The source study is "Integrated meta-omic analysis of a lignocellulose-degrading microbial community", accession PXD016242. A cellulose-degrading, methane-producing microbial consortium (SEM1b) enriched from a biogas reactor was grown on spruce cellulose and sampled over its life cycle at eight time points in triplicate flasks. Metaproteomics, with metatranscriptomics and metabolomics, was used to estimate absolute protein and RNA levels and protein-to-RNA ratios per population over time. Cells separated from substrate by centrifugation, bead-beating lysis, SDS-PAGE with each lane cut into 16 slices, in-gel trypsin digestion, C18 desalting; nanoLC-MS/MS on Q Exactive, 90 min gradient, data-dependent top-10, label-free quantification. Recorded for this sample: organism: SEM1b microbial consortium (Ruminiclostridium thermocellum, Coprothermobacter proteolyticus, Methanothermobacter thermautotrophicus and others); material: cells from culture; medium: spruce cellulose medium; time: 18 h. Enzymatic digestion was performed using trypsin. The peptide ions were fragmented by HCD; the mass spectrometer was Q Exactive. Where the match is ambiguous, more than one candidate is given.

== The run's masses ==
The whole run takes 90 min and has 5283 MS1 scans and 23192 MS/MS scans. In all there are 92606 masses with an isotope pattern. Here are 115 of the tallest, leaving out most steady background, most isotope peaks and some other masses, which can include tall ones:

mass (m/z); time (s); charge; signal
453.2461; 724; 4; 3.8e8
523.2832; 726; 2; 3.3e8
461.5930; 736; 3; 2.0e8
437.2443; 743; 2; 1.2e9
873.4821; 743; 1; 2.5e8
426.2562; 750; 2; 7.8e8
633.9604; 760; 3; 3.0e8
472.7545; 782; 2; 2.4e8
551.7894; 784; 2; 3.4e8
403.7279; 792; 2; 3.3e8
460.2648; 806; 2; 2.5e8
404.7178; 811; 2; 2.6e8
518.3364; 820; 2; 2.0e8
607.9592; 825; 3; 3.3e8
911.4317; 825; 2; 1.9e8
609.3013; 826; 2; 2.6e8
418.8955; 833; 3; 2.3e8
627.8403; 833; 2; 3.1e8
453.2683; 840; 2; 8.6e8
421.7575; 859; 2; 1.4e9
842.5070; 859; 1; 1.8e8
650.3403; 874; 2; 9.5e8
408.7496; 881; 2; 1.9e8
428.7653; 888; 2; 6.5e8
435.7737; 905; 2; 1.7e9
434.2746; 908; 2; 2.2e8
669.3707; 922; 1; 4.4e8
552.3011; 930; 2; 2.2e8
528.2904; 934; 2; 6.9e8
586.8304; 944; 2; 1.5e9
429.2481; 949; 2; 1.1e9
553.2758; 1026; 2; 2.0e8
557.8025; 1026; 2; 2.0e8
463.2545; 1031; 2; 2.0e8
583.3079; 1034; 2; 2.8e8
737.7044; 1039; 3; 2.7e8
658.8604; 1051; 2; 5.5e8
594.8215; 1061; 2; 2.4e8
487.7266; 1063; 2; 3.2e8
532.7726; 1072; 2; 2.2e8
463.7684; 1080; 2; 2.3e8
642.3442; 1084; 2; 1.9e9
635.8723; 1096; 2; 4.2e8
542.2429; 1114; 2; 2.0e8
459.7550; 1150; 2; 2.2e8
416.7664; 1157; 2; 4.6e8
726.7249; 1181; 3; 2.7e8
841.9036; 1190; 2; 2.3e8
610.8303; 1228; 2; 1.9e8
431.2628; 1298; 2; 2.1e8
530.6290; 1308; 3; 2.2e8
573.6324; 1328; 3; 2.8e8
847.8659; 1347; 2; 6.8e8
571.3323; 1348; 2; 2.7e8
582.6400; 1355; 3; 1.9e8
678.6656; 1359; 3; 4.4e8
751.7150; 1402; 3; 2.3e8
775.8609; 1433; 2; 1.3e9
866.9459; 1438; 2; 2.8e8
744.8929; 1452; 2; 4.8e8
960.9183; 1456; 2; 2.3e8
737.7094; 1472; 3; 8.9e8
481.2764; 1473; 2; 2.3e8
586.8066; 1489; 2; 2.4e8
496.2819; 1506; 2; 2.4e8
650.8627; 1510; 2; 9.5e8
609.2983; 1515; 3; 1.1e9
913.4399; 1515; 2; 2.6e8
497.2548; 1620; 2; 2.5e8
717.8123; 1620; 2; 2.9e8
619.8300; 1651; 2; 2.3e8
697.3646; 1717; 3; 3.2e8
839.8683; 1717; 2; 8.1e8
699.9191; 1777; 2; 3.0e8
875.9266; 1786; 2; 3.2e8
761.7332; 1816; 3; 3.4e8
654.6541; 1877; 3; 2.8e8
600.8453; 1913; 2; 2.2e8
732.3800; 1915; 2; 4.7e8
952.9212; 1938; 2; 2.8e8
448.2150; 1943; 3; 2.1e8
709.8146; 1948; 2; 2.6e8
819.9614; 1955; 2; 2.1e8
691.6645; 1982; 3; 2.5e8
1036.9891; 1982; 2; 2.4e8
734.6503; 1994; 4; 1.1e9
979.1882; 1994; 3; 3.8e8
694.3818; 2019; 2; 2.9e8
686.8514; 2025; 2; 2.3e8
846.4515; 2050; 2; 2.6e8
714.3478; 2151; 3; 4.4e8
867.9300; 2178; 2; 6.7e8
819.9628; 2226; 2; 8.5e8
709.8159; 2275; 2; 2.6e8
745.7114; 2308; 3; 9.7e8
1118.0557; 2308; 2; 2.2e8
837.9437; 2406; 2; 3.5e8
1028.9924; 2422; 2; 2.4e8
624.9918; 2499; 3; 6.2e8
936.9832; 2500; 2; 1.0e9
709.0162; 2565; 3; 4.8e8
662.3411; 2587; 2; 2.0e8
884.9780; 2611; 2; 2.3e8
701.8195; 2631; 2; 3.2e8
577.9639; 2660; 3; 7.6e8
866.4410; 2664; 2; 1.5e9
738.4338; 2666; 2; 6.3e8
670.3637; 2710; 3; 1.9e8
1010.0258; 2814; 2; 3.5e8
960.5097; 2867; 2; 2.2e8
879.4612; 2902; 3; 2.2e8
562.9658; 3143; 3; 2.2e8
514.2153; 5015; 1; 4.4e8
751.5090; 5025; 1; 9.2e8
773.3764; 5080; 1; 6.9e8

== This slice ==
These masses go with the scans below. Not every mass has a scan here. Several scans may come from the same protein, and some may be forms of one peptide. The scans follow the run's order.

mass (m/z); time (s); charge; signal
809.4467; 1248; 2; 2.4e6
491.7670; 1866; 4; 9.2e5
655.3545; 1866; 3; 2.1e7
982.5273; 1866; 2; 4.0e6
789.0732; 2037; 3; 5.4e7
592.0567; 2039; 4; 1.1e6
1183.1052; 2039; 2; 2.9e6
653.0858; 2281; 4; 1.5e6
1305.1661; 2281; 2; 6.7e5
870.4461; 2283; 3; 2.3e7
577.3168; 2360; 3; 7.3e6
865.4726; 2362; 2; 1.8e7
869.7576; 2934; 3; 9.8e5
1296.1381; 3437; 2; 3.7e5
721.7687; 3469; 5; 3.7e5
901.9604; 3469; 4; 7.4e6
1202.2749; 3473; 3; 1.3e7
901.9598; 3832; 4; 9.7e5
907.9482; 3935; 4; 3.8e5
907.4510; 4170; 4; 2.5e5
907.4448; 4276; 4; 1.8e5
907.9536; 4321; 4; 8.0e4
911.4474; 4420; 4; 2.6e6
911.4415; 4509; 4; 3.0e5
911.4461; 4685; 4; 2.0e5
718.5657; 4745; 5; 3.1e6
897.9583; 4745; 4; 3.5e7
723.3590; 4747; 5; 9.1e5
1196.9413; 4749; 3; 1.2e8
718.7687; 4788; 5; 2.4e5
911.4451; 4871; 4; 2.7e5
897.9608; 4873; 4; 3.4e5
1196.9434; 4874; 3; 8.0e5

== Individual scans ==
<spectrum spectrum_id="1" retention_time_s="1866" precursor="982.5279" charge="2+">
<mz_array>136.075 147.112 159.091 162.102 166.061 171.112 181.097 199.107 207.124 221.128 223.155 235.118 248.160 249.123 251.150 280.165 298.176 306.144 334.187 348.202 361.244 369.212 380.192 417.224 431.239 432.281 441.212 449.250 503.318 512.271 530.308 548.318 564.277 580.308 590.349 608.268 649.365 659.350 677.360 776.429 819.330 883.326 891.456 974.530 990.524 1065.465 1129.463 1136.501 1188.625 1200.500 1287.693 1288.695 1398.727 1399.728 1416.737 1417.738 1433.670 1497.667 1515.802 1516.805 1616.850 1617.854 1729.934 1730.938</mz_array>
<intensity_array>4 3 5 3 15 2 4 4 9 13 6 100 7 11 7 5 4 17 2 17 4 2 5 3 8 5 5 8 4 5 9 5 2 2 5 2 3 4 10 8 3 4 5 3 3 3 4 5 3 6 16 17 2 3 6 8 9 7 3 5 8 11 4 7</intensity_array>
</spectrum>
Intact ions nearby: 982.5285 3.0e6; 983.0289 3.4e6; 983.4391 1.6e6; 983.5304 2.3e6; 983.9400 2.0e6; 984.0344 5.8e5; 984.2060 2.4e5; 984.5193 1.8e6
Ions assigned:
mz,ion
147.112,y1
159.091,imm W
171.112,int. PT-CO
181.097,int. PT-H2O
199.107,int. PT
207.124,a2
223.155,int. HI-CO
235.118,b2
248.160,y2
251.150,int. HI
280.165,int. PTV-H2O
298.176,int. PTV
348.202,b3
361.244,y3
431.239,b4-H2O
432.281,y4
449.250,b4
503.318,y5
512.271,int. PTVVD
530.308,b5-H2O
548.318,b5
590.349,y6
649.365,a6
659.350,b6-H2O
677.360,b6
776.429,y7
891.456,y8
974.530,b9
990.524,y9
1188.625,b11
1287.693,y12
1288.695,y12 isotope
1398.727,y13-H2O
1399.728,y13-H2O isotope
1416.737,y13
1417.738,y13 isotope
1515.802,y14
1516.805,y14 isotope
1616.850,y15
1617.854,y15 isotope
1729.934,y16
1730.938,y16 isotope
Proposed peptide: PHITVEPTVVDWSAALTK [almost certain]

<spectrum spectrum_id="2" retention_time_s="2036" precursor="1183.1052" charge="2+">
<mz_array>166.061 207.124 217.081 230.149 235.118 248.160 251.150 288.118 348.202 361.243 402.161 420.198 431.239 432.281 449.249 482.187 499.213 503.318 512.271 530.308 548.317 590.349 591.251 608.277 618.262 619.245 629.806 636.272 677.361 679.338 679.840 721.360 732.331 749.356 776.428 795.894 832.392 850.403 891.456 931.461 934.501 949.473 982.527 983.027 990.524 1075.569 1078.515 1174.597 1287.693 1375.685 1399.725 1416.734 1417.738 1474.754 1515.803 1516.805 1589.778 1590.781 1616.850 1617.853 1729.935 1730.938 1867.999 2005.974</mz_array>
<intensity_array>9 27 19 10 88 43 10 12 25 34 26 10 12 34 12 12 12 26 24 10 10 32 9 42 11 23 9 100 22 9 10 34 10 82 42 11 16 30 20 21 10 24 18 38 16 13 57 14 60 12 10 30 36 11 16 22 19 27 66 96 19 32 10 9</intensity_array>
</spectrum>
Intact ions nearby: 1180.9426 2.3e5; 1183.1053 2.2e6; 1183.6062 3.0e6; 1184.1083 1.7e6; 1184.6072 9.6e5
Relative to scan 1, this peptide measures about 401.15 Da heavier. The peaks in common include that scan's y7, y8, y9, y12, y13, y14, y15 and y16. Moved by the same mass: that scan's b2 to 636.272 (b6 here), b3 to 749.356 (b7 here), b4 to 850.403 (b8 here), b5 to 949.473 (b9 here), b6 to 1078.515 (b10 here).
Ions assigned:
mz,ion
207.124,int. PH-CO
217.081,b2
230.149,y2-H2O
235.118,int. PH
248.160,y2
251.150,int. HI
288.118,b3
348.202,int. PHI
361.243,y3
402.161,b4
420.198,int. ANPH
432.281,y4
449.249,int. PHIT
482.187,b5-NH3
499.213,b5
503.318,y5
512.271,int. PTVVD
548.317,int. PHITV
590.349,y6
608.277,a6
618.262,b6-H2O
619.245,b6-NH3
629.806,b12-H2O++
636.272,b6
677.361,int. PHITVE
679.338,b13-H2O++
679.840,b13-H2O++ isotope
721.360,a7
732.331,b7-NH3
749.356,b7
776.428,y7
832.392,b8-H2O
850.403,b8
891.456,y8
931.461,b9-H2O
949.473,b9
982.527,y18++
983.027,y18++ isotope
990.524,y9
1078.515,b10
1174.597,parent-NH3++
1287.693,y12
1375.685,b13
1416.734,y13
1417.738,y13 isotope
1474.754,b14
1515.803,y14
1516.805,y14 isotope
1589.778,b15
1590.781,b15 isotope
1616.850,y15
1617.853,y15 isotope
1729.935,y16
1730.938,y16 isotope
Proposed peptide: TDANPHITVEPTVVDWSAALTK [almost certain]

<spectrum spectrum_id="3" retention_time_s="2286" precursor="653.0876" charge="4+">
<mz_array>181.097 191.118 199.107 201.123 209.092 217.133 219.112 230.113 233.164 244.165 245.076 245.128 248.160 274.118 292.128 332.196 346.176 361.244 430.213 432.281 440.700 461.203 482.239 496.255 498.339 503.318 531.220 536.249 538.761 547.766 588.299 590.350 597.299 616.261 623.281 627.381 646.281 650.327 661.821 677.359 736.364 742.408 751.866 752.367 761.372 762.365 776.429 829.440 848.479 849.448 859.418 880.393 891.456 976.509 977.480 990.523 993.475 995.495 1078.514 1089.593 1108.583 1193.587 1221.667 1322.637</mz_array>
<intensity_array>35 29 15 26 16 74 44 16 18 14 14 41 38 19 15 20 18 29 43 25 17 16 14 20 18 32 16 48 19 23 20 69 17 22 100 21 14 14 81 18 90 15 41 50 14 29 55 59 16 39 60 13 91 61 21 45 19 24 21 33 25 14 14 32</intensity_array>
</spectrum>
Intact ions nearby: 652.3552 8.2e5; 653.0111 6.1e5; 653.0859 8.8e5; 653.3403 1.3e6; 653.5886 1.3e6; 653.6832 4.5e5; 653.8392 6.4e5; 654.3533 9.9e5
Relative to scan 2, this peptide measures about 244.13 Da heavier. Recurring here: that scan's y2, y3, y4, y5, y6, y7, y8 and y9. Shifted by that mass: scan 2's b2 to 461.203 (b4 here), b4 to 646.281 (b6 here), b6 to 880.393 (b8 here), b7 to 993.475 (b9 here), b9 to 1193.587 (b11 here).
Ions assigned:
mz,ion
181.097,int. PT-H2O
199.107,int. PT
201.123,int. TV
217.133,a2
230.113,int. SAA
245.128,b2
248.160,y2
274.118,int. WS
346.176,b3
361.244,y3
432.281,y4
440.700,b8++
461.203,b4
503.318,y5
538.761,b10-H2O++
547.766,b10++
588.299,b11-H2O++
590.350,y6
597.299,b11++
646.281,b6
661.821,b12++
677.359,int. PHITVE
751.866,b14-H2O++
752.367,b14-H2O++ isotope
776.429,y7
880.393,b8
891.456,y8
990.523,y9
993.475,b9
1089.593,y10
1193.587,b11
1322.637,b12
Proposed peptide: PFTDANPHITVEPTVVDWSAALTK [almost certain]

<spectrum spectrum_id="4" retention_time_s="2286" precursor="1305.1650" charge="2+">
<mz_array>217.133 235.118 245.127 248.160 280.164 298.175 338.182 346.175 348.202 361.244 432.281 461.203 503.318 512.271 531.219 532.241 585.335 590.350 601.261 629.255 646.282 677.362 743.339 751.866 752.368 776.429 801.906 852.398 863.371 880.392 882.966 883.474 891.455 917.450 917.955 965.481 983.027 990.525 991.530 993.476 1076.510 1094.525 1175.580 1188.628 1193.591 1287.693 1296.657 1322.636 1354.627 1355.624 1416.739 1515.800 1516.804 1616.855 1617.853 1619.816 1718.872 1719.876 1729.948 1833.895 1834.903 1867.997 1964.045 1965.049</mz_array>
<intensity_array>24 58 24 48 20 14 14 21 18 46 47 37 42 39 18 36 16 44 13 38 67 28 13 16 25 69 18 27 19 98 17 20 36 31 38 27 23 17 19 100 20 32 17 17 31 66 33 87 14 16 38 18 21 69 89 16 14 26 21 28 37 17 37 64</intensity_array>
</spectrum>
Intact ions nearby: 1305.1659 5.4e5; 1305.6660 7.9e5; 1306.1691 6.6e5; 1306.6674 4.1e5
Same neutral mass as scan 3, in a different charge state and at about the same time. Recurring here: that scan's y2, y3, y4, y5, y6, y7, y8 and y9.
Ions assigned:
mz,ion
217.133,a2
235.118,int. PH
245.127,b2
248.160,y2
280.164,int. PTV-H2O
298.175,int. PTV
346.175,b3
348.202,int. PHI
361.244,y3
432.281,y4
461.203,b4
503.318,y5
512.271,int. PTVVD
532.241,b5
590.350,y6
629.255,b6-NH3
646.282,b6
677.362,int. PHITVE
743.339,b7
751.866,b14-H2O++
752.368,b14-H2O++ isotope
776.429,y7
852.398,a8
863.371,b8-NH3
880.392,b8
891.455,y8
917.450,b17++
917.955,b17++ isotope
965.481,a9
990.525,y9
991.530,y9 isotope
993.476,b9
1076.510,b10-H2O
1094.525,b10
1175.580,b11-H2O
1193.591,b11
1287.693,y12
1296.657,parent-NH3++
1322.636,b12
1416.739,y13
1515.800,y14
1516.804,y14 isotope
1616.855,y15
1617.853,y15 isotope
1619.816,b15
1718.872,b16
1719.876,b16 isotope
1729.948,y16
1833.895,b17
1834.903,b17 isotope
1964.045,y18
1965.049,y18 isotope
Proposed peptide: PFTDANPHITVEPTVVDWSAALTK [almost certain]

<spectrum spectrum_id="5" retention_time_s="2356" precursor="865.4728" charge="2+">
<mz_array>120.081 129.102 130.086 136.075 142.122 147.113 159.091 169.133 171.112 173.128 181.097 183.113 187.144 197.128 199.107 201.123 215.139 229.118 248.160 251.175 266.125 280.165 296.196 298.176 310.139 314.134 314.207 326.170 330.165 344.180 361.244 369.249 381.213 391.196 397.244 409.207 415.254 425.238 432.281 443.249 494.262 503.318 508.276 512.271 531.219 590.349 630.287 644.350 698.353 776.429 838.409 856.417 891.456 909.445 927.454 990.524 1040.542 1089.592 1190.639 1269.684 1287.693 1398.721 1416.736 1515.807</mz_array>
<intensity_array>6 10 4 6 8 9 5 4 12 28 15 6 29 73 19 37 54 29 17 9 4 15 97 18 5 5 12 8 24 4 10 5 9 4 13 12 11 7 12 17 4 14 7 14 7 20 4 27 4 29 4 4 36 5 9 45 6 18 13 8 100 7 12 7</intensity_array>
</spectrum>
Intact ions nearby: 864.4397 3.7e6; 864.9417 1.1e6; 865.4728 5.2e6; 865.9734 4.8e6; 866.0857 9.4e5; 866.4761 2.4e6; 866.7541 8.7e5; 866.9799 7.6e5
Against scan 1, the neutral mass is about 234.11 Da lighter. The peaks in common include that scan's y5, y6, y7, y8, y9, y12, y13 and y14. Shifted by that mass: scan 1's b4 to 215.139 (b2 here), b5 to 314.207 (b3 here), b6 to 443.249 (b4 here).
Ions assigned:
mz,ion
129.102,y1-H2O
130.086,y1-NH3
147.113,y1
159.091,imm W
171.112,int. PT-CO
173.128,int. TV-CO
181.097,int. PT-H2O
183.113,int. TV-H2O
187.144,a2
197.128,b2-H2O
199.107,int. PT
201.123,int. TV
215.139,b2
229.118,int. VE
248.160,y2
280.165,int. PTV-H2O
296.196,b3-H2O
298.176,int. PTV
314.207,b3
326.170,int. VEP
330.165,int. TVE
361.244,y3
397.244,int. PTVV
415.254,y4-NH3
425.238,b4-H2O
432.281,y4
443.249,b4
503.318,y5
512.271,int. PTVVD
590.349,y6
644.350,y12++
698.353,int. PTVVDW
776.429,y7
891.456,y8
990.524,y9
1089.592,y10
1190.639,y11
1269.684,y12-H2O
1287.693,y12
1398.721,y13-H2O
1416.736,y13
1515.807,y14
Proposed peptide: ITVEPTVVDWSAALTK [almost certain]

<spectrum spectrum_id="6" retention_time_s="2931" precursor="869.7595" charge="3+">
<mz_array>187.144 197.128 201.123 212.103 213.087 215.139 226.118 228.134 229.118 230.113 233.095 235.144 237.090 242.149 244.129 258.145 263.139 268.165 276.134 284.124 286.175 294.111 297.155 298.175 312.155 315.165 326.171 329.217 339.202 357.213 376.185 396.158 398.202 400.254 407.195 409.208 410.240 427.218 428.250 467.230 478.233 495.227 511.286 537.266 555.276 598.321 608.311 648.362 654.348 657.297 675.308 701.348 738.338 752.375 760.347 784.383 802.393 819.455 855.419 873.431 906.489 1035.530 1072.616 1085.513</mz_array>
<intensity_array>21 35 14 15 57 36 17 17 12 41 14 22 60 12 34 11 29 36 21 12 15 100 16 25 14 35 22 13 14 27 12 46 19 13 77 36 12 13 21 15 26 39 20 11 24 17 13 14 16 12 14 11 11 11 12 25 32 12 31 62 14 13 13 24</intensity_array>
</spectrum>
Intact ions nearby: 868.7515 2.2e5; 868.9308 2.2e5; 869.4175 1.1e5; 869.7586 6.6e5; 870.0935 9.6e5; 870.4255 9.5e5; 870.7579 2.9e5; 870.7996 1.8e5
Ions assigned:
mz,ion
187.144,a2
197.128,b2-H2O
201.123,int. DI-CO
213.087,int. PD
215.139,b2
226.118,int. TAA-H2O
228.134,int. QV
229.118,int. DI
230.113,y3-CH4SO
237.090,y2
242.149,int. AIG
244.129,int. TAA
268.165,b3-H2O
284.124,int. APD
286.175,b3
294.111,y3
315.165,int. TAAA
326.171,int. PDI
329.217,a4
339.202,b4-H2O
357.213,b4
400.254,a5
407.195,y4
410.240,b5-H2O
427.218,int. PDIT
428.250,b5
478.233,y5
511.286,b6-H2O
555.276,int. PDITQ
598.321,b7-H2O
654.348,int. PDITQV
784.383,b9-H2O
802.393,b9
855.419,b10-H2O
873.431,b10
1085.513,b12
Proposed peptide: ITAAATSGEAPDITQVGSTWTAAIGAM[Oxidation] [highly likely]

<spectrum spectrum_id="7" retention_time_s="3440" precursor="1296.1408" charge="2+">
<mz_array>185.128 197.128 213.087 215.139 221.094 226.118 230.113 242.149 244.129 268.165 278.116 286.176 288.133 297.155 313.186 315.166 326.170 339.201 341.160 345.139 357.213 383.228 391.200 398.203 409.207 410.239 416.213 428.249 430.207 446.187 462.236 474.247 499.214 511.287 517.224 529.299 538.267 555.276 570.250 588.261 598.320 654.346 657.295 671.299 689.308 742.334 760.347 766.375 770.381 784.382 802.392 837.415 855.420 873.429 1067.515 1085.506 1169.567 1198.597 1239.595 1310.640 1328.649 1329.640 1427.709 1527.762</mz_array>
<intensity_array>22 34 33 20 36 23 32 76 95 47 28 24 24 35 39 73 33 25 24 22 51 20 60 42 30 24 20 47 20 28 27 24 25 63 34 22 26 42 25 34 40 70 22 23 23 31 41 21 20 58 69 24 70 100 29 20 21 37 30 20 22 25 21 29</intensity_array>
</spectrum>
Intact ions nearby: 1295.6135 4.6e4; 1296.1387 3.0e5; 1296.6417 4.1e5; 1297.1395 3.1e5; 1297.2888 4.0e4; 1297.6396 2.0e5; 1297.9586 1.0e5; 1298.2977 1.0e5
Compared with scan 6, the neutral mass is about 15.99 Da lighter. Shared peaks include scan 6's b2, b3, b4, b5, b9, b10 and b12. Moved by the same mass: that scan's y2 to 221.094, y3 to 278.116, y4 to 391.200, y5 to 462.236.
Ions assigned:
mz,ion
185.128,int. AI
197.128,b2-H2O
213.087,int. PD
215.139,b2
221.094,y2
226.118,int. TAA-H2O
230.113,int. TQ
242.149,int. AIG
244.129,int. TAA
268.165,b3-H2O
278.116,y3
286.176,b3
288.133,int. TW
313.186,int. AAIG
315.166,int. TAAA
326.170,int. PDI
339.201,b4-H2O
345.139,int. SGEA
357.213,b4
391.200,y4
410.239,b5-H2O
428.249,b5
430.207,int. WTAA
462.236,y5
511.287,b6-H2O
529.299,b6
555.276,int. PDITQ
598.320,b7-H2O
654.346,int. PDITQV
784.382,b9-H2O
802.392,b9
855.420,b10-H2O
873.429,b10
1085.506,b12
1198.597,b13
1427.709,b15
Proposed peptide: ITAAATSGEAPDITQVGSTWTAAIGAM [almost certain]

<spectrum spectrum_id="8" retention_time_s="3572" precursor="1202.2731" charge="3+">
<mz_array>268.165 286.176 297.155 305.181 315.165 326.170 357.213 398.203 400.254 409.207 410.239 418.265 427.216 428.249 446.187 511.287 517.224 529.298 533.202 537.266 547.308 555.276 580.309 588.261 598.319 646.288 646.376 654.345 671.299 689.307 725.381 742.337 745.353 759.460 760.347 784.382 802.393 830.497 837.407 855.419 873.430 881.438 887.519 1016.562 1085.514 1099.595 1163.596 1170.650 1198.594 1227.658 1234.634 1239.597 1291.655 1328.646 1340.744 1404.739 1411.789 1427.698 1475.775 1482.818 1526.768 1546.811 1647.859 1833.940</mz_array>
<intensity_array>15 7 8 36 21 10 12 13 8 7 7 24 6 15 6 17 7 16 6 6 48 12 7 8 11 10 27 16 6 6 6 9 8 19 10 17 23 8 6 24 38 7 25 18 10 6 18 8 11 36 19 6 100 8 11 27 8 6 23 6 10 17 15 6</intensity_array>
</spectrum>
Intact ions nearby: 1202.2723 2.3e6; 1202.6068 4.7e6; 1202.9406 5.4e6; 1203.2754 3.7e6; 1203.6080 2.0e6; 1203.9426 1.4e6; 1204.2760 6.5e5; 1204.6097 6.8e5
Relative to scan 6, this peptide measures about 997.54 Da heavier. The peaks in common include scan 6's b3, b4, b5, b9, b10 and b12. Shifted by that mass: scan 6's y2 to 1234.634 (y12 here), y3 to 1291.655 (y13 here), y4 to 1404.739 (y14 here), y5 to 1475.775 (y15 here).
Ions assigned:
mz,ion
268.165,b3-H2O
286.176,b3
305.181,y3
315.165,int. TAAA
326.170,int. PDI
357.213,b4
400.254,y4-H2O
410.239,b5-H2O
418.265,y4
427.216,int. PDIT
428.249,b5
511.287,b6-H2O
529.298,b6
547.308,y5
555.276,int. PDITQ
598.319,b7-H2O
646.376,y6
654.345,int. PDITQV
759.460,y7
784.382,b9-H2O
802.393,b9
830.497,y8
855.419,b10-H2O
873.430,b10
887.519,y9
1016.562,y10
1085.514,b12
1099.595,y11-CH4SO
1163.596,y11
1198.594,b13
1227.658,y13-CH4SO
1234.634,y12
1291.655,y13
1340.744,y14-CH4SO
1404.739,y14
1427.698,b15
1475.775,y15
1482.818,y16-CH4SO
1526.768,b16
1546.811,y16
1647.859,y17
1833.940,y18
Proposed peptide: ITAAATSGEAPDITQVGSTWTAAIGAM[Oxidation]EGALVELTGK [almost certain]

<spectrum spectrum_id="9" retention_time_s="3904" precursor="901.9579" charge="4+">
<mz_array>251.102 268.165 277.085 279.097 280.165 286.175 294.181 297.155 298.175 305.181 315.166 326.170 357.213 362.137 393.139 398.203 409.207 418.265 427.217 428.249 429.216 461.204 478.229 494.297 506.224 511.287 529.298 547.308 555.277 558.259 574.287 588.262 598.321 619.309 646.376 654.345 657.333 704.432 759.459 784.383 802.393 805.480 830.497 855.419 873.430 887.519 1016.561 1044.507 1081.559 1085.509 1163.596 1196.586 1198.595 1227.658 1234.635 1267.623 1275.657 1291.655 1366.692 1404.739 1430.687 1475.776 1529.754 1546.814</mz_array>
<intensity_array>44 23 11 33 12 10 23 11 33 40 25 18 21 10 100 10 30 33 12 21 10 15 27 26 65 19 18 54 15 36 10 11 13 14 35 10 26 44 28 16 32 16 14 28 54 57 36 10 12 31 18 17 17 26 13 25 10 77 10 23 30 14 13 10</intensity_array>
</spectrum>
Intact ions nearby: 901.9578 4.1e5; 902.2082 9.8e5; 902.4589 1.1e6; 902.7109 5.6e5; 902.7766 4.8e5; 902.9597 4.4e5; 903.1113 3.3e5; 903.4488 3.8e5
Same neutral mass as scan 8, at another charge, but 6 min later. Shared peaks include that scan's y9, y10, y11, y12, y13, y14, y15 and y16.
Ions assigned:
mz,ion
268.165,b3-H2O
277.085,int. M[Oxidation]E
286.175,b3
305.181,y3
315.166,int. TAAA
326.170,int. PDI
357.213,b4
418.265,y4
427.217,int. PDIT
428.249,b5
511.287,b6-H2O
529.298,b6
547.308,y5
555.277,int. PDITQ
598.321,b7-H2O
646.376,y6
654.345,int. PDITQV
759.459,y7
784.383,b9-H2O
802.393,b9
830.497,y8
855.419,b10-H2O
873.430,b10
887.519,y9
1016.561,y10
1085.509,b12
1163.596,y11
1198.595,b13
1227.658,y13-CH4SO
1234.635,y12
1291.655,y13
1366.692,y27++
1404.739,y14
1475.776,y15
1529.754,y31-H2O++
1546.814,y16
Proposed peptide: ITAAATSGEAPDITQVGSTWTAAIGAM[Oxidation]EGALVELTGK [almost certain]

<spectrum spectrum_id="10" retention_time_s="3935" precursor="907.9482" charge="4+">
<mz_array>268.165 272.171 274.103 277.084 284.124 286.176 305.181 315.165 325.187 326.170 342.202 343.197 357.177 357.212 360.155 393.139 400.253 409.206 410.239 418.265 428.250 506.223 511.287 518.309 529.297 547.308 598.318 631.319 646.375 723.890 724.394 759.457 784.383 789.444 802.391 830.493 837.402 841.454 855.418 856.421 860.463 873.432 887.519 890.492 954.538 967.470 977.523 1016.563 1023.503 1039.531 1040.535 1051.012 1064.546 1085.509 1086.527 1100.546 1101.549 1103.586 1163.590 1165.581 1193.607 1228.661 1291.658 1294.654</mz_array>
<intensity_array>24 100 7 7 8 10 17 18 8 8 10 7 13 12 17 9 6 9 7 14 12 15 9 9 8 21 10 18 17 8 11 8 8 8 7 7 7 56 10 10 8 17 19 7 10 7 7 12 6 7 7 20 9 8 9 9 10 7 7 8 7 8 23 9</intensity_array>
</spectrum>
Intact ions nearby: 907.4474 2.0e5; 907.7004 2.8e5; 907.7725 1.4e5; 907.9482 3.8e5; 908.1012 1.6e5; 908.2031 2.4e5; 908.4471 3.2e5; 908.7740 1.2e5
Ions assigned: nothing assigned
Proposed peptide: unknown

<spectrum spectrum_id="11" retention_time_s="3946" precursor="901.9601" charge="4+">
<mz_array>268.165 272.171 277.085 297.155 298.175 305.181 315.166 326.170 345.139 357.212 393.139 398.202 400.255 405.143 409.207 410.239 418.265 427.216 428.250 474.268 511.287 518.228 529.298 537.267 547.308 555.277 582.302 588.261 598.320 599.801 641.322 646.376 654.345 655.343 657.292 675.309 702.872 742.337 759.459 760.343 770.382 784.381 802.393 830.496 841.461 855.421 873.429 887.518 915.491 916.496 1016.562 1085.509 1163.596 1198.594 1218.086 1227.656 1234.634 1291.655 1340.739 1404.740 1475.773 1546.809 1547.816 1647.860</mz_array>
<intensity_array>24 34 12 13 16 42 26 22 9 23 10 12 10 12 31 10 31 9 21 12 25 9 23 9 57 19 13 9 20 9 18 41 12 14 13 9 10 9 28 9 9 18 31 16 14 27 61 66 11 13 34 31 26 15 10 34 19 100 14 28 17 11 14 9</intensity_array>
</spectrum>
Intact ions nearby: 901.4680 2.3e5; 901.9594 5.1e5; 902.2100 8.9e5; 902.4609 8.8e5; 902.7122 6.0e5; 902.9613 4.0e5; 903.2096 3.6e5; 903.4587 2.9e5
The same precursor as scan 9. The peaks in common include that scan's y9, y10, y11, y12, y13, y14, y15 and y16.
Ions assigned:
mz,ion
268.165,b3-H2O
277.085,int. M[Oxidation]E
305.181,y3
315.166,int. TAAA
326.170,int. PDI
345.139,int. SGEA
357.212,b4
400.255,y4-H2O
405.143,int. GAM[Oxidation]E
410.239,b5-H2O
418.265,y4
427.216,int. PDIT
428.250,b5
511.287,b6-H2O
529.298,b6
547.308,y5
555.277,int. PDITQ
582.302,y11++
598.320,b7-H2O
646.376,y6
654.345,int. PDITQV
655.343,b8-H2O
702.872,y14++
759.459,y7
784.381,b9-H2O
802.393,b9
830.496,y8
855.421,b10-H2O
873.429,b10
887.518,y9
1016.562,y10
1085.509,b12
1163.596,y11
1198.594,b13
1227.656,y13-CH4SO
1234.634,y12
1291.655,y13
1340.739,y14-CH4SO
1404.740,y14
1475.773,y15
1546.809,y16
1547.816,y16 isotope
1647.860,y17
Proposed peptide: ITAAATSGEAPDITQVGSTWTAAIGAM[Oxidation]EGALVELTGK [almost certain]

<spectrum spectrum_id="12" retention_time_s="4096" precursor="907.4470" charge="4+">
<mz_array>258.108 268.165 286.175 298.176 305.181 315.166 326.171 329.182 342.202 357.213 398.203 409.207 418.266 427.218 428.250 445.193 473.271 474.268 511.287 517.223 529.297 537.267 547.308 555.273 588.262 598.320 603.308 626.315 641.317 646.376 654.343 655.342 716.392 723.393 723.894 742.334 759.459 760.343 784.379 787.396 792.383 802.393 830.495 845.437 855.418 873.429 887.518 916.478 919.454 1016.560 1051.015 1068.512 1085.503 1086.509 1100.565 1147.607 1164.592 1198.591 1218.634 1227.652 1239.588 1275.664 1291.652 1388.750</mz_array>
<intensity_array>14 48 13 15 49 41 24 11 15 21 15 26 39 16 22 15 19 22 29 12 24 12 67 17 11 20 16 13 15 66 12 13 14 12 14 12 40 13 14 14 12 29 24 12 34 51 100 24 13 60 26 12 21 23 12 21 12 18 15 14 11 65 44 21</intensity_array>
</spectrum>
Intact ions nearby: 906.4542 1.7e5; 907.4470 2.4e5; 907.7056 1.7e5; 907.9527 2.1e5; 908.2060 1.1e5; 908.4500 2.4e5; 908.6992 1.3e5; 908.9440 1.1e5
Ions assigned: nothing assigned
Proposed peptide: not identified

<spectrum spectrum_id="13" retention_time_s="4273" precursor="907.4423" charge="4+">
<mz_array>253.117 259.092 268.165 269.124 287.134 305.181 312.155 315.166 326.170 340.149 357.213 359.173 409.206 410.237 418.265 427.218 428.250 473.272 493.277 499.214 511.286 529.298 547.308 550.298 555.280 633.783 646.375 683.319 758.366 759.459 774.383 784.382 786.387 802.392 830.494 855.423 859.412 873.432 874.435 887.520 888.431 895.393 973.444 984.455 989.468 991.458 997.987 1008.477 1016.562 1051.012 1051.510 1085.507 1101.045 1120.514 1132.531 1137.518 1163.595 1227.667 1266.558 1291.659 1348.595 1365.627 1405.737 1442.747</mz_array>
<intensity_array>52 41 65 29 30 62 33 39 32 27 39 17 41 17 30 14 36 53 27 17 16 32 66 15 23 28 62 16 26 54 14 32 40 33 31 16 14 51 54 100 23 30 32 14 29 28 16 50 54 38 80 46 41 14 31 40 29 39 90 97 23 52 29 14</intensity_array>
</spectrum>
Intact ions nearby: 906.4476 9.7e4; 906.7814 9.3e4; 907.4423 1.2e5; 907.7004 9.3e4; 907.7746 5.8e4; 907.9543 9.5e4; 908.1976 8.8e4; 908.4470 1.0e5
Ions assigned:
mz,ion
268.165,b3-H2O
305.181,y3
315.166,int. TAAA
326.170,int. PDI
357.213,b4
359.173,int. WTA
410.237,b5-H2O
418.265,y4
427.218,int. PDIT
428.250,b5
511.286,b6-H2O
529.298,b6
547.308,y5
555.280,int. PDITQ
646.375,y6
759.459,y7
784.382,b9-H2O
802.392,b9
830.494,y8
855.423,b10-H2O
873.432,b10
874.435,b10 isotope
887.520,y9
1085.507,b12
Proposed peptide: ITAAATSGEAPDITQVGSTWTAAIGAMEGALVELTGK with a calcium ion in place of two protons (+37.947 Da) (unlocalised) [about even]

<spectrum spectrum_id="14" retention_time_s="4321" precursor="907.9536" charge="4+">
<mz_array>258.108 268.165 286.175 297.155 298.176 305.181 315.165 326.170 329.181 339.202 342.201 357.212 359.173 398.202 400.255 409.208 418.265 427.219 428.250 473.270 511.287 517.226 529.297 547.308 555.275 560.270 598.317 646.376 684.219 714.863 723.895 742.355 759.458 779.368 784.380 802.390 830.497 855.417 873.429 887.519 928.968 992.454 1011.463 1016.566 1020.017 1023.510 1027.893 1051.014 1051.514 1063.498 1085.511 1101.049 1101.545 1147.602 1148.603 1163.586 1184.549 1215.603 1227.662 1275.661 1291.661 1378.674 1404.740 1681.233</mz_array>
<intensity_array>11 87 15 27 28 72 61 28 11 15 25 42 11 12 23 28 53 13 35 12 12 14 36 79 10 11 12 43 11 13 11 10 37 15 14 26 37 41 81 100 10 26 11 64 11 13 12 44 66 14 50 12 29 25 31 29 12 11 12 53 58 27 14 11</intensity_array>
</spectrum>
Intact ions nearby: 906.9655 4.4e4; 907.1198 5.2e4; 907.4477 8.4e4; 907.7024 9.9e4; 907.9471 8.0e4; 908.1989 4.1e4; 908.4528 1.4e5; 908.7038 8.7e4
Ions assigned: nothing assigned
Proposed peptide: no peptide assigned

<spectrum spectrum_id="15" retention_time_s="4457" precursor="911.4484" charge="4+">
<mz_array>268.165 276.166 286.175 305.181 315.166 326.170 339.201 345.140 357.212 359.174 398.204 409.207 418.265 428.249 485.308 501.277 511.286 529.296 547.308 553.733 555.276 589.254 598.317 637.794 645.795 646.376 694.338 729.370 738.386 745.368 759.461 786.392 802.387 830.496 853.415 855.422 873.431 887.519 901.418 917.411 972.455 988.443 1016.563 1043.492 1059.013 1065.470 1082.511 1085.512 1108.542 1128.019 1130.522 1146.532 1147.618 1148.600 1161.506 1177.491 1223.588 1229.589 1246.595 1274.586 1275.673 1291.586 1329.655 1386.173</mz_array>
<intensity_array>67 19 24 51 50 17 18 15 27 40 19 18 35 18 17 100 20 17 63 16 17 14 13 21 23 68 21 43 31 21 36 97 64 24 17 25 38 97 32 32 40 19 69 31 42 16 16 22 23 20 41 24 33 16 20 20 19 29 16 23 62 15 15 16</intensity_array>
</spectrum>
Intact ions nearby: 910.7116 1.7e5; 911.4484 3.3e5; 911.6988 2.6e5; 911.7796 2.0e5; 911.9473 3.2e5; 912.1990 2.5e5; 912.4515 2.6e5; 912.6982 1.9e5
Ions assigned: nothing assigned
Proposed peptide: no confident match

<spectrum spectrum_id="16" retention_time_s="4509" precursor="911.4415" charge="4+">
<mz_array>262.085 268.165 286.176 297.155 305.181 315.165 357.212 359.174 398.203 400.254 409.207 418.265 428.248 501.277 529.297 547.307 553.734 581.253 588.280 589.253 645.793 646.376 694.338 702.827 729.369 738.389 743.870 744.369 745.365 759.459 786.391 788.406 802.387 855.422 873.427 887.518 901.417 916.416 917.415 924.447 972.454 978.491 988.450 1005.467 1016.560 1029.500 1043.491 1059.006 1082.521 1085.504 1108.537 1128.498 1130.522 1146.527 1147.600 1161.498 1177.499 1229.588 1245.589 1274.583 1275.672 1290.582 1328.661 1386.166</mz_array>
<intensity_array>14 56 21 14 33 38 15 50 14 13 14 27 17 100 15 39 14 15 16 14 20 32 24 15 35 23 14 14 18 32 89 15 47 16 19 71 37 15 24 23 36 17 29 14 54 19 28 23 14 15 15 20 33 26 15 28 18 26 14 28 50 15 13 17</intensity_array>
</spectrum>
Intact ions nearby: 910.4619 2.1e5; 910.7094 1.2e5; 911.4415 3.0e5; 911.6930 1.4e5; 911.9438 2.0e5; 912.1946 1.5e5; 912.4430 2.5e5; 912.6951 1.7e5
Ions assigned: nothing assigned
Proposed peptide: unknown

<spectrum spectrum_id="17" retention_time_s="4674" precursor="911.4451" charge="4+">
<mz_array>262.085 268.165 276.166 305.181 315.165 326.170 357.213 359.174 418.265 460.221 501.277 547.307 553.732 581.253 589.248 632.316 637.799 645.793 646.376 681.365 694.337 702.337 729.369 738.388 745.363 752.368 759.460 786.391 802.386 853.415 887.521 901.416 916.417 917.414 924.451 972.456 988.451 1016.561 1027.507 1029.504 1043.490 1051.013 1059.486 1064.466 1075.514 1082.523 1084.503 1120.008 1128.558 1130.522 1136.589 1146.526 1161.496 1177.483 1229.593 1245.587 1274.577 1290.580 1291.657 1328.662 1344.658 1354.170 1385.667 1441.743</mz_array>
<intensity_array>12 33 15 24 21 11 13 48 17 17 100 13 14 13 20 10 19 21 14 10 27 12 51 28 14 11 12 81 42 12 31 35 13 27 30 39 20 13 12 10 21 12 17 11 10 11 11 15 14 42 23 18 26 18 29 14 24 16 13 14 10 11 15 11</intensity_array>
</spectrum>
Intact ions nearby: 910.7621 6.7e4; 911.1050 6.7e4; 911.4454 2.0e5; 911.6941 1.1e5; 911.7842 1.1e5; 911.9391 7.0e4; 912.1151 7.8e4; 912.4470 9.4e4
Ions assigned:
mz,ion
268.165,b3-H2O
305.181,y3
357.213,b4
418.265,y4
547.307,y5
646.376,y6
738.388,y15++
759.460,y7
802.386,b9
887.521,y9
1016.561,y10
1291.657,y13
1385.667,y27++
Proposed peptide: ITAAATSGEAPDITQVGSTWTAAIGAM[Oxidation]EGALVELTGK with a potassium ion in place of a proton (+37.956 Da) (unlocalised) [about even]

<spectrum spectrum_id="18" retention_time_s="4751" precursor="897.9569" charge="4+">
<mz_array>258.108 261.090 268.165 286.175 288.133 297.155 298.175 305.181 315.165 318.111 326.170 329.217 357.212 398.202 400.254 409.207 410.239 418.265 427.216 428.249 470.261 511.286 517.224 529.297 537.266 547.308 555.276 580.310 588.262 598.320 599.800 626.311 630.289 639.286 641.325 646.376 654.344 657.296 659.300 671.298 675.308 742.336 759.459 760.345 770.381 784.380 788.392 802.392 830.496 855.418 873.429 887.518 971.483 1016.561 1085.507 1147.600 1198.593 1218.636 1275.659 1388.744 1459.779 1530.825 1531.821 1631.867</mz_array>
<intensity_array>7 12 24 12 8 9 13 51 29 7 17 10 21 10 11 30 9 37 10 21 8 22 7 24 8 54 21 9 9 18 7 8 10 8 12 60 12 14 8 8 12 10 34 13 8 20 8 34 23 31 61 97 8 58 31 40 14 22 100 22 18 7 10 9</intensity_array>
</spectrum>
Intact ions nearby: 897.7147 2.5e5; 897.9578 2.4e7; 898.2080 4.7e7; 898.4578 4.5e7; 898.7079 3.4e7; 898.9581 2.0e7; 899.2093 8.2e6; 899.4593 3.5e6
Compared with scan 8, this peptide measures about 16.00 Da lighter. The peaks in common include that scan's y3, y4, y5, y6, y7, y8, y9 and y10. Moved by the same mass: that scan's y11 to 1147.600, y12 to 1218.636, y13 to 1275.659, y14 to 1388.744, y15 to 1459.779.
Ions assigned:
mz,ion
258.108,int. GEA
261.090,int. ME
268.165,b3-H2O
286.175,b3
288.133,int. TW
305.181,y3
315.165,int. TAAA
318.111,int. MEG
326.170,int. PDI
329.217,a4
357.212,b4
400.254,y4-H2O
410.239,b5-H2O
418.265,y4
427.216,int. PDIT
428.249,b5
511.286,b6-H2O
529.297,b6
547.308,y5
555.276,int. PDITQ
598.320,b7-H2O
646.376,y6
654.344,int. PDITQV
759.459,y7
784.380,b9-H2O
802.392,b9
830.496,y8
855.418,b10-H2O
873.429,b10
887.518,y9
1016.561,y10
1085.507,b12
1147.600,y11
1198.593,b13
1218.636,y12
1275.659,y13
1388.744,y14
1459.779,y15
1530.825,y16
1531.821,y16 isotope
1631.867,y17
Proposed peptide: ITAAATSGEAPDITQVGSTWTAAIGAMEGALVELTGK [almost certain]

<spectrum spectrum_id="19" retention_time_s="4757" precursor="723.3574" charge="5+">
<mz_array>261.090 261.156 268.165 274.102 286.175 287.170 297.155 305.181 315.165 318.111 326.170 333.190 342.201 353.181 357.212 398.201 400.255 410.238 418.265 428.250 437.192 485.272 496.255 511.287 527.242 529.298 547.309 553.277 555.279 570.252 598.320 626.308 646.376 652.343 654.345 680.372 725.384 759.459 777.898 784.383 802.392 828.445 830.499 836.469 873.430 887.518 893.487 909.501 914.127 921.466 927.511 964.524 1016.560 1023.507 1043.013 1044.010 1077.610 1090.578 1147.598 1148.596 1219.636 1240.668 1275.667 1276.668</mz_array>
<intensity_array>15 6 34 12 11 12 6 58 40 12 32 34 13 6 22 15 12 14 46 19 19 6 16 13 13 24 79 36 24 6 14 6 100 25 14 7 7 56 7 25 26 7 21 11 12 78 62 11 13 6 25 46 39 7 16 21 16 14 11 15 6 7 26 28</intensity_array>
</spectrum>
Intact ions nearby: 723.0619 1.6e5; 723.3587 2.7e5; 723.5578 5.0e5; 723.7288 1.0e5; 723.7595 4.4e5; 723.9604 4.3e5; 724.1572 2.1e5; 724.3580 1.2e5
Ions assigned: nothing assigned
Proposed peptide: no reliable match

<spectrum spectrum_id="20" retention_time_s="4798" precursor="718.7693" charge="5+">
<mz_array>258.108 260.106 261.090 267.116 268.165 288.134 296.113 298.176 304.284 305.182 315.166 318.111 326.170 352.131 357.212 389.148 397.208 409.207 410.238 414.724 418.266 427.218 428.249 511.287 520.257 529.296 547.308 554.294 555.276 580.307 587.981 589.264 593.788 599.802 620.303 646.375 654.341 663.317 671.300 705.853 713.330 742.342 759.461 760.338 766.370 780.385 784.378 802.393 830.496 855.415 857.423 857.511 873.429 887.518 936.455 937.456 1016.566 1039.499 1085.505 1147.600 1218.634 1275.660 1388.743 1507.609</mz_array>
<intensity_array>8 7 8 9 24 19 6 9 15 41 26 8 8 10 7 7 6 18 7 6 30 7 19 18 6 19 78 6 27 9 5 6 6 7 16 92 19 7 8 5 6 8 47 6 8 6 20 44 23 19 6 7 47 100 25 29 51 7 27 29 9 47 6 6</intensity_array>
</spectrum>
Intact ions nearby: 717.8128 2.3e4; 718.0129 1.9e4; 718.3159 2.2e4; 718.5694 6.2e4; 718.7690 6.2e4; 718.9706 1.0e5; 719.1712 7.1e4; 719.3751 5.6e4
Ions assigned:
mz,ion
258.108,int. GEA
260.106,int. GAM
261.090,int. ME
268.165,b3-H2O
288.134,int. TW
305.182,y3
315.166,int. TAAA
318.111,int. MEG
326.170,int. PDI
357.212,b4
389.148,int. GAME
397.208,int. APDI
410.238,b5-H2O
418.266,y4
427.218,int. PDIT
428.249,b5
511.287,b6-H2O
529.296,b6
547.308,y5
555.276,int. PDITQ
646.375,y6
654.341,int. PDITQV
759.461,y7
784.378,b9-H2O
802.393,b9
830.496,y8
855.415,b10-H2O
873.429,b10
887.518,y9
1016.566,y10
1085.505,b12
1147.600,y11
1218.634,y12
1275.660,y13
1388.743,y14
Proposed peptide: ITAAATSGEAPDITQVGSTWTAAIGAMEGALVELTGK as its M+1 isotope [almost certain]

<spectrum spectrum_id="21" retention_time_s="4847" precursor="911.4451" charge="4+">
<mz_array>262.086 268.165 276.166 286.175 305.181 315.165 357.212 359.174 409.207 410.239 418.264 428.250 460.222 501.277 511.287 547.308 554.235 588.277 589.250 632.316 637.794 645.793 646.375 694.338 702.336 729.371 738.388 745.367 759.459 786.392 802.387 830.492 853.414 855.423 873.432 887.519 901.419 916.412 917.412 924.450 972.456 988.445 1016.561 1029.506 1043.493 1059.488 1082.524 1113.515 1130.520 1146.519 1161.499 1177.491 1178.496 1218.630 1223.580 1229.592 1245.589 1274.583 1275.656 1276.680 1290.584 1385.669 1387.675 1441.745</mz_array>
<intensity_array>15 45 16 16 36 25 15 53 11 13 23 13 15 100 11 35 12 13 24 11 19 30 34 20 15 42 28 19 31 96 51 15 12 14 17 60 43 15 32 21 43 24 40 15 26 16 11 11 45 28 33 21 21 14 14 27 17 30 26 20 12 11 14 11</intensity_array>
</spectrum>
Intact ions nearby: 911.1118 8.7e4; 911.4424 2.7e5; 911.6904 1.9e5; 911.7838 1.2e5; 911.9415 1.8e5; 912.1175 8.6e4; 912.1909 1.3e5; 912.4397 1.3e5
Ions assigned: nothing assigned
Proposed peptide: not identified

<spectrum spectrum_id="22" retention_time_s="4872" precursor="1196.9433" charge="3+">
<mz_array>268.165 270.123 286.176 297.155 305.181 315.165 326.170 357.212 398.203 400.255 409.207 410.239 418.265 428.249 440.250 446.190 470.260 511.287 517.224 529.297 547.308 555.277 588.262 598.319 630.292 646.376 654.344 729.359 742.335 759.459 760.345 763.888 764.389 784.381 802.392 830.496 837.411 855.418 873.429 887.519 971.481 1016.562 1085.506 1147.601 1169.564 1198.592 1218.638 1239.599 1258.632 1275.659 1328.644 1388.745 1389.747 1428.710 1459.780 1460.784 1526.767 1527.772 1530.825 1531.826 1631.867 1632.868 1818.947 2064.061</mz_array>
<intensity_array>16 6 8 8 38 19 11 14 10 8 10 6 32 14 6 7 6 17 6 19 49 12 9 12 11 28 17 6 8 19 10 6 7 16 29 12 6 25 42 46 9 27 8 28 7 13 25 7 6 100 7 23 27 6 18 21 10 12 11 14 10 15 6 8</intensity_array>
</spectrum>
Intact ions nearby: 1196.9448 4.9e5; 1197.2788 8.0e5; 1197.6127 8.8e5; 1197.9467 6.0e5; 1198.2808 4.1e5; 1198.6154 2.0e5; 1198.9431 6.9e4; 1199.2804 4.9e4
The same neutral mass as scan 18, in a different charge state, but 2 min later. Recurring here: scan 18's y10, y11, y12, y13, y14, y15, y16 and y17.
Ions assigned:
mz,ion
268.165,b3-H2O
286.176,b3
305.181,y3
315.165,int. TAAA
326.170,int. PDI
357.212,b4
400.255,y4-H2O
410.239,b5-H2O
418.265,y4
428.249,b5
511.287,b6-H2O
529.297,b6
547.308,y5
555.277,int. PDITQ
598.319,b7-H2O
646.376,y6
654.344,int. PDITQV
759.459,y7
784.381,b9-H2O
802.392,b9
830.496,y8
855.418,b10-H2O
873.429,b10
887.519,y9
1016.562,y10
1085.506,b12
1147.601,y11
1198.592,b13
1218.638,y12
1258.632,y13-NH3
1275.659,y13
1388.745,y14
1389.747,y14 isotope
1459.780,y15
1460.784,y15 isotope
1526.767,b16
1527.772,b16 isotope
1530.825,y16
1531.826,y16 isotope
1631.867,y17
1632.868,y17 isotope
Proposed peptide: ITAAATSGEAPDITQVGSTWTAAIGAMEGALVELTGK [almost certain]

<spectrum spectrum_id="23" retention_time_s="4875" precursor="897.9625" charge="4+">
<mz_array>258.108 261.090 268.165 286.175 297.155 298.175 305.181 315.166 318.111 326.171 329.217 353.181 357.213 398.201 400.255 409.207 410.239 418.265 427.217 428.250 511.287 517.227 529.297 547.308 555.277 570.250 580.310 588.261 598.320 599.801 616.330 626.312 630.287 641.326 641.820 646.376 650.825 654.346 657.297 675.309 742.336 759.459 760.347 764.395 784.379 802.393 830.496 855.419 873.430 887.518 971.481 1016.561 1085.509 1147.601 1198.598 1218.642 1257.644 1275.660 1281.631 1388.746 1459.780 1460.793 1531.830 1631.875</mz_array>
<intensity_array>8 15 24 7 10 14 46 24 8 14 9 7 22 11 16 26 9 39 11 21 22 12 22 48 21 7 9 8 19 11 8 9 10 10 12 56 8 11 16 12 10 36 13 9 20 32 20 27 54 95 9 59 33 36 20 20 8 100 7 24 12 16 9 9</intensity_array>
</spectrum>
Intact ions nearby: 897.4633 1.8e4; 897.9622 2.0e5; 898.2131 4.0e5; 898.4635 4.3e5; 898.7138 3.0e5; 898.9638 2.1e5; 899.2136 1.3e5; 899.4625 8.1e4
The same neutral mass as scan 22, in a different charge state and at about the same time. Shared peaks include scan 22's y9, y10, y11, y12, y13, y14, y15 and y17.
Ions assigned:
mz,ion
258.108,int. GEA
261.090,int. ME
268.165,b3-H2O
286.175,b3
305.181,y3
315.166,int. TAAA
318.111,int. MEG
326.171,int. PDI
329.217,a4
357.213,b4
400.255,y4-H2O
410.239,b5-H2O
418.265,y4
427.217,int. PDIT
428.250,b5
511.287,b6-H2O
529.297,b6
547.308,y5
555.277,int. PDITQ
598.320,b7-H2O
616.330,b7
646.376,y6
654.346,int. PDITQV
759.459,y7
784.379,b9-H2O
802.393,b9
830.496,y8
855.419,b10-H2O
873.430,b10
887.518,y9
1016.561,y10
1085.509,b12
1147.601,y11
1198.598,b13
1218.642,y12
1257.644,y13-H2O
1275.660,y13
1281.631,b14-H2O
1388.746,y14
1459.780,y15
1460.793,y15 isotope
1631.875,y17
Proposed peptide: ITAAATSGEAPDITQVGSTWTAAIGAMEGALVELTGK [almost certain]

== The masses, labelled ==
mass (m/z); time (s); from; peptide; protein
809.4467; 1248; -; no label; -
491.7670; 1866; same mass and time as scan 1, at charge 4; PHITVEPTVVDWSAALTK; Extracellular solute-binding protein family 1 (A3DE73)
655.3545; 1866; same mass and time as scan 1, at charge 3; PHITVEPTVVDWSAALTK; Extracellular solute-binding protein family 1 (A3DE73)
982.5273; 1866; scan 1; PHITVEPTVVDWSAALTK; Extracellular solute-binding protein family 1 (A3DE73)
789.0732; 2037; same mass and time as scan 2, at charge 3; TDANPHITVEPTVVDWSAALTK; Extracellular solute-binding protein family 1 (A3DE73)
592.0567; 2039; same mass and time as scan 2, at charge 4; TDANPHITVEPTVVDWSAALTK; Extracellular solute-binding protein family 1 (A3DE73)
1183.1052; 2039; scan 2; TDANPHITVEPTVVDWSAALTK; Extracellular solute-binding protein family 1 (A3DE73)
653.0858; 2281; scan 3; PFTDANPHITVEPTVVDWSAALTK; Extracellular solute-binding protein family 1 (A3DE73)
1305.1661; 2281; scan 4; PFTDANPHITVEPTVVDWSAALTK; Extracellular solute-binding protein family 1 (A3DE73)
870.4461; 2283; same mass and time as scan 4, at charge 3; PFTDANPHITVEPTVVDWSAALTK; Extracellular solute-binding protein family 1 (A3DE73)
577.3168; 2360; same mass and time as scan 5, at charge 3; ITVEPTVVDWSAALTK; Extracellular solute-binding protein family 1 (A3DE73)
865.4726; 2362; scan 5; ITVEPTVVDWSAALTK; Extracellular solute-binding protein family 1 (A3DE73)
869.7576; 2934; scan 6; ITAAATSGEAPDITQVGSTWTAAIGAM[Oxidation]; Extracellular solute-binding protein family 1 (A3DE73)
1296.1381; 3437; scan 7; ITAAATSGEAPDITQVGSTWTAAIGAM; Extracellular solute-binding protein family 1 (A3DE73)
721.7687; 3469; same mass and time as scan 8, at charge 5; ITAAATSGEAPDITQVGSTWTAAIGAM[Oxidation]EGALVELTGK; Extracellular solute-binding protein family 1 (A3DE73)
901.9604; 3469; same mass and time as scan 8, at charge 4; ITAAATSGEAPDITQVGSTWTAAIGAM[Oxidation]EGALVELTGK; Extracellular solute-binding protein family 1 (A3DE73)
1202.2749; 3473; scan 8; ITAAATSGEAPDITQVGSTWTAAIGAM[Oxidation]EGALVELTGK; Extracellular solute-binding protein family 1 (A3DE73)
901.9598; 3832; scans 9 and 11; ITAAATSGEAPDITQVGSTWTAAIGAM[Oxidation]EGALVELTGK; Extracellular solute-binding protein family 1 (A3DE73)
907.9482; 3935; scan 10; no label; -
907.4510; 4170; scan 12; no label; -
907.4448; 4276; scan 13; ITAAATSGEAPDITQVGSTWTAAIGAMEGALVELTGK with a calcium ion in place of two protons (+37.947 Da); the site is not settled (only a guess); Extracellular solute-binding protein family 1 (A3DE73), if the peptide is right
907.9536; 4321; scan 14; no label; -
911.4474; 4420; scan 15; no label; -
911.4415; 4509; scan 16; no label; -
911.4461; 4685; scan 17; ITAAATSGEAPDITQVGSTWTAAIGAM[Oxidation]EGALVELTGK plus a potassium ion in place of a proton (+37.956 Da), site not determined (only a guess); Extracellular solute-binding protein family 1 (A3DE73), if the peptide is right
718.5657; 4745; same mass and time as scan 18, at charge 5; ITAAATSGEAPDITQVGSTWTAAIGAMEGALVELTGK; Extracellular solute-binding protein family 1 (A3DE73)
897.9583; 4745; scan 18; ITAAATSGEAPDITQVGSTWTAAIGAMEGALVELTGK; Extracellular solute-binding protein family 1 (A3DE73)
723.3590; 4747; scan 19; no label; -
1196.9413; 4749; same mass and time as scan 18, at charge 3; ITAAATSGEAPDITQVGSTWTAAIGAMEGALVELTGK; Extracellular solute-binding protein family 1 (A3DE73)
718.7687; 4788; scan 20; ITAAATSGEAPDITQVGSTWTAAIGAMEGALVELTGK as its M+1 isotope; Extracellular solute-binding protein family 1 (A3DE73)
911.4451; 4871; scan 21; no label; -
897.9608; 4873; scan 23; ITAAATSGEAPDITQVGSTWTAAIGAMEGALVELTGK; Extracellular solute-binding protein family 1 (A3DE73)
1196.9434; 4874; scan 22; ITAAATSGEAPDITQVGSTWTAAIGAMEGALVELTGK; Extracellular solute-binding protein family 1 (A3DE73)

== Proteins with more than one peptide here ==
- Scans 1, 2, 3, 4, 5, 6, 7, 8, 9, 11, 18, 20, 22 and 23: 6 peptides of Extracellular solute-binding protein family 1 (Cthe_1020, A3DE73, Acetivibrio thermocellus). These scans cover residues 73-133 of its 459 residues. Scans 13 and 17 may belong here too.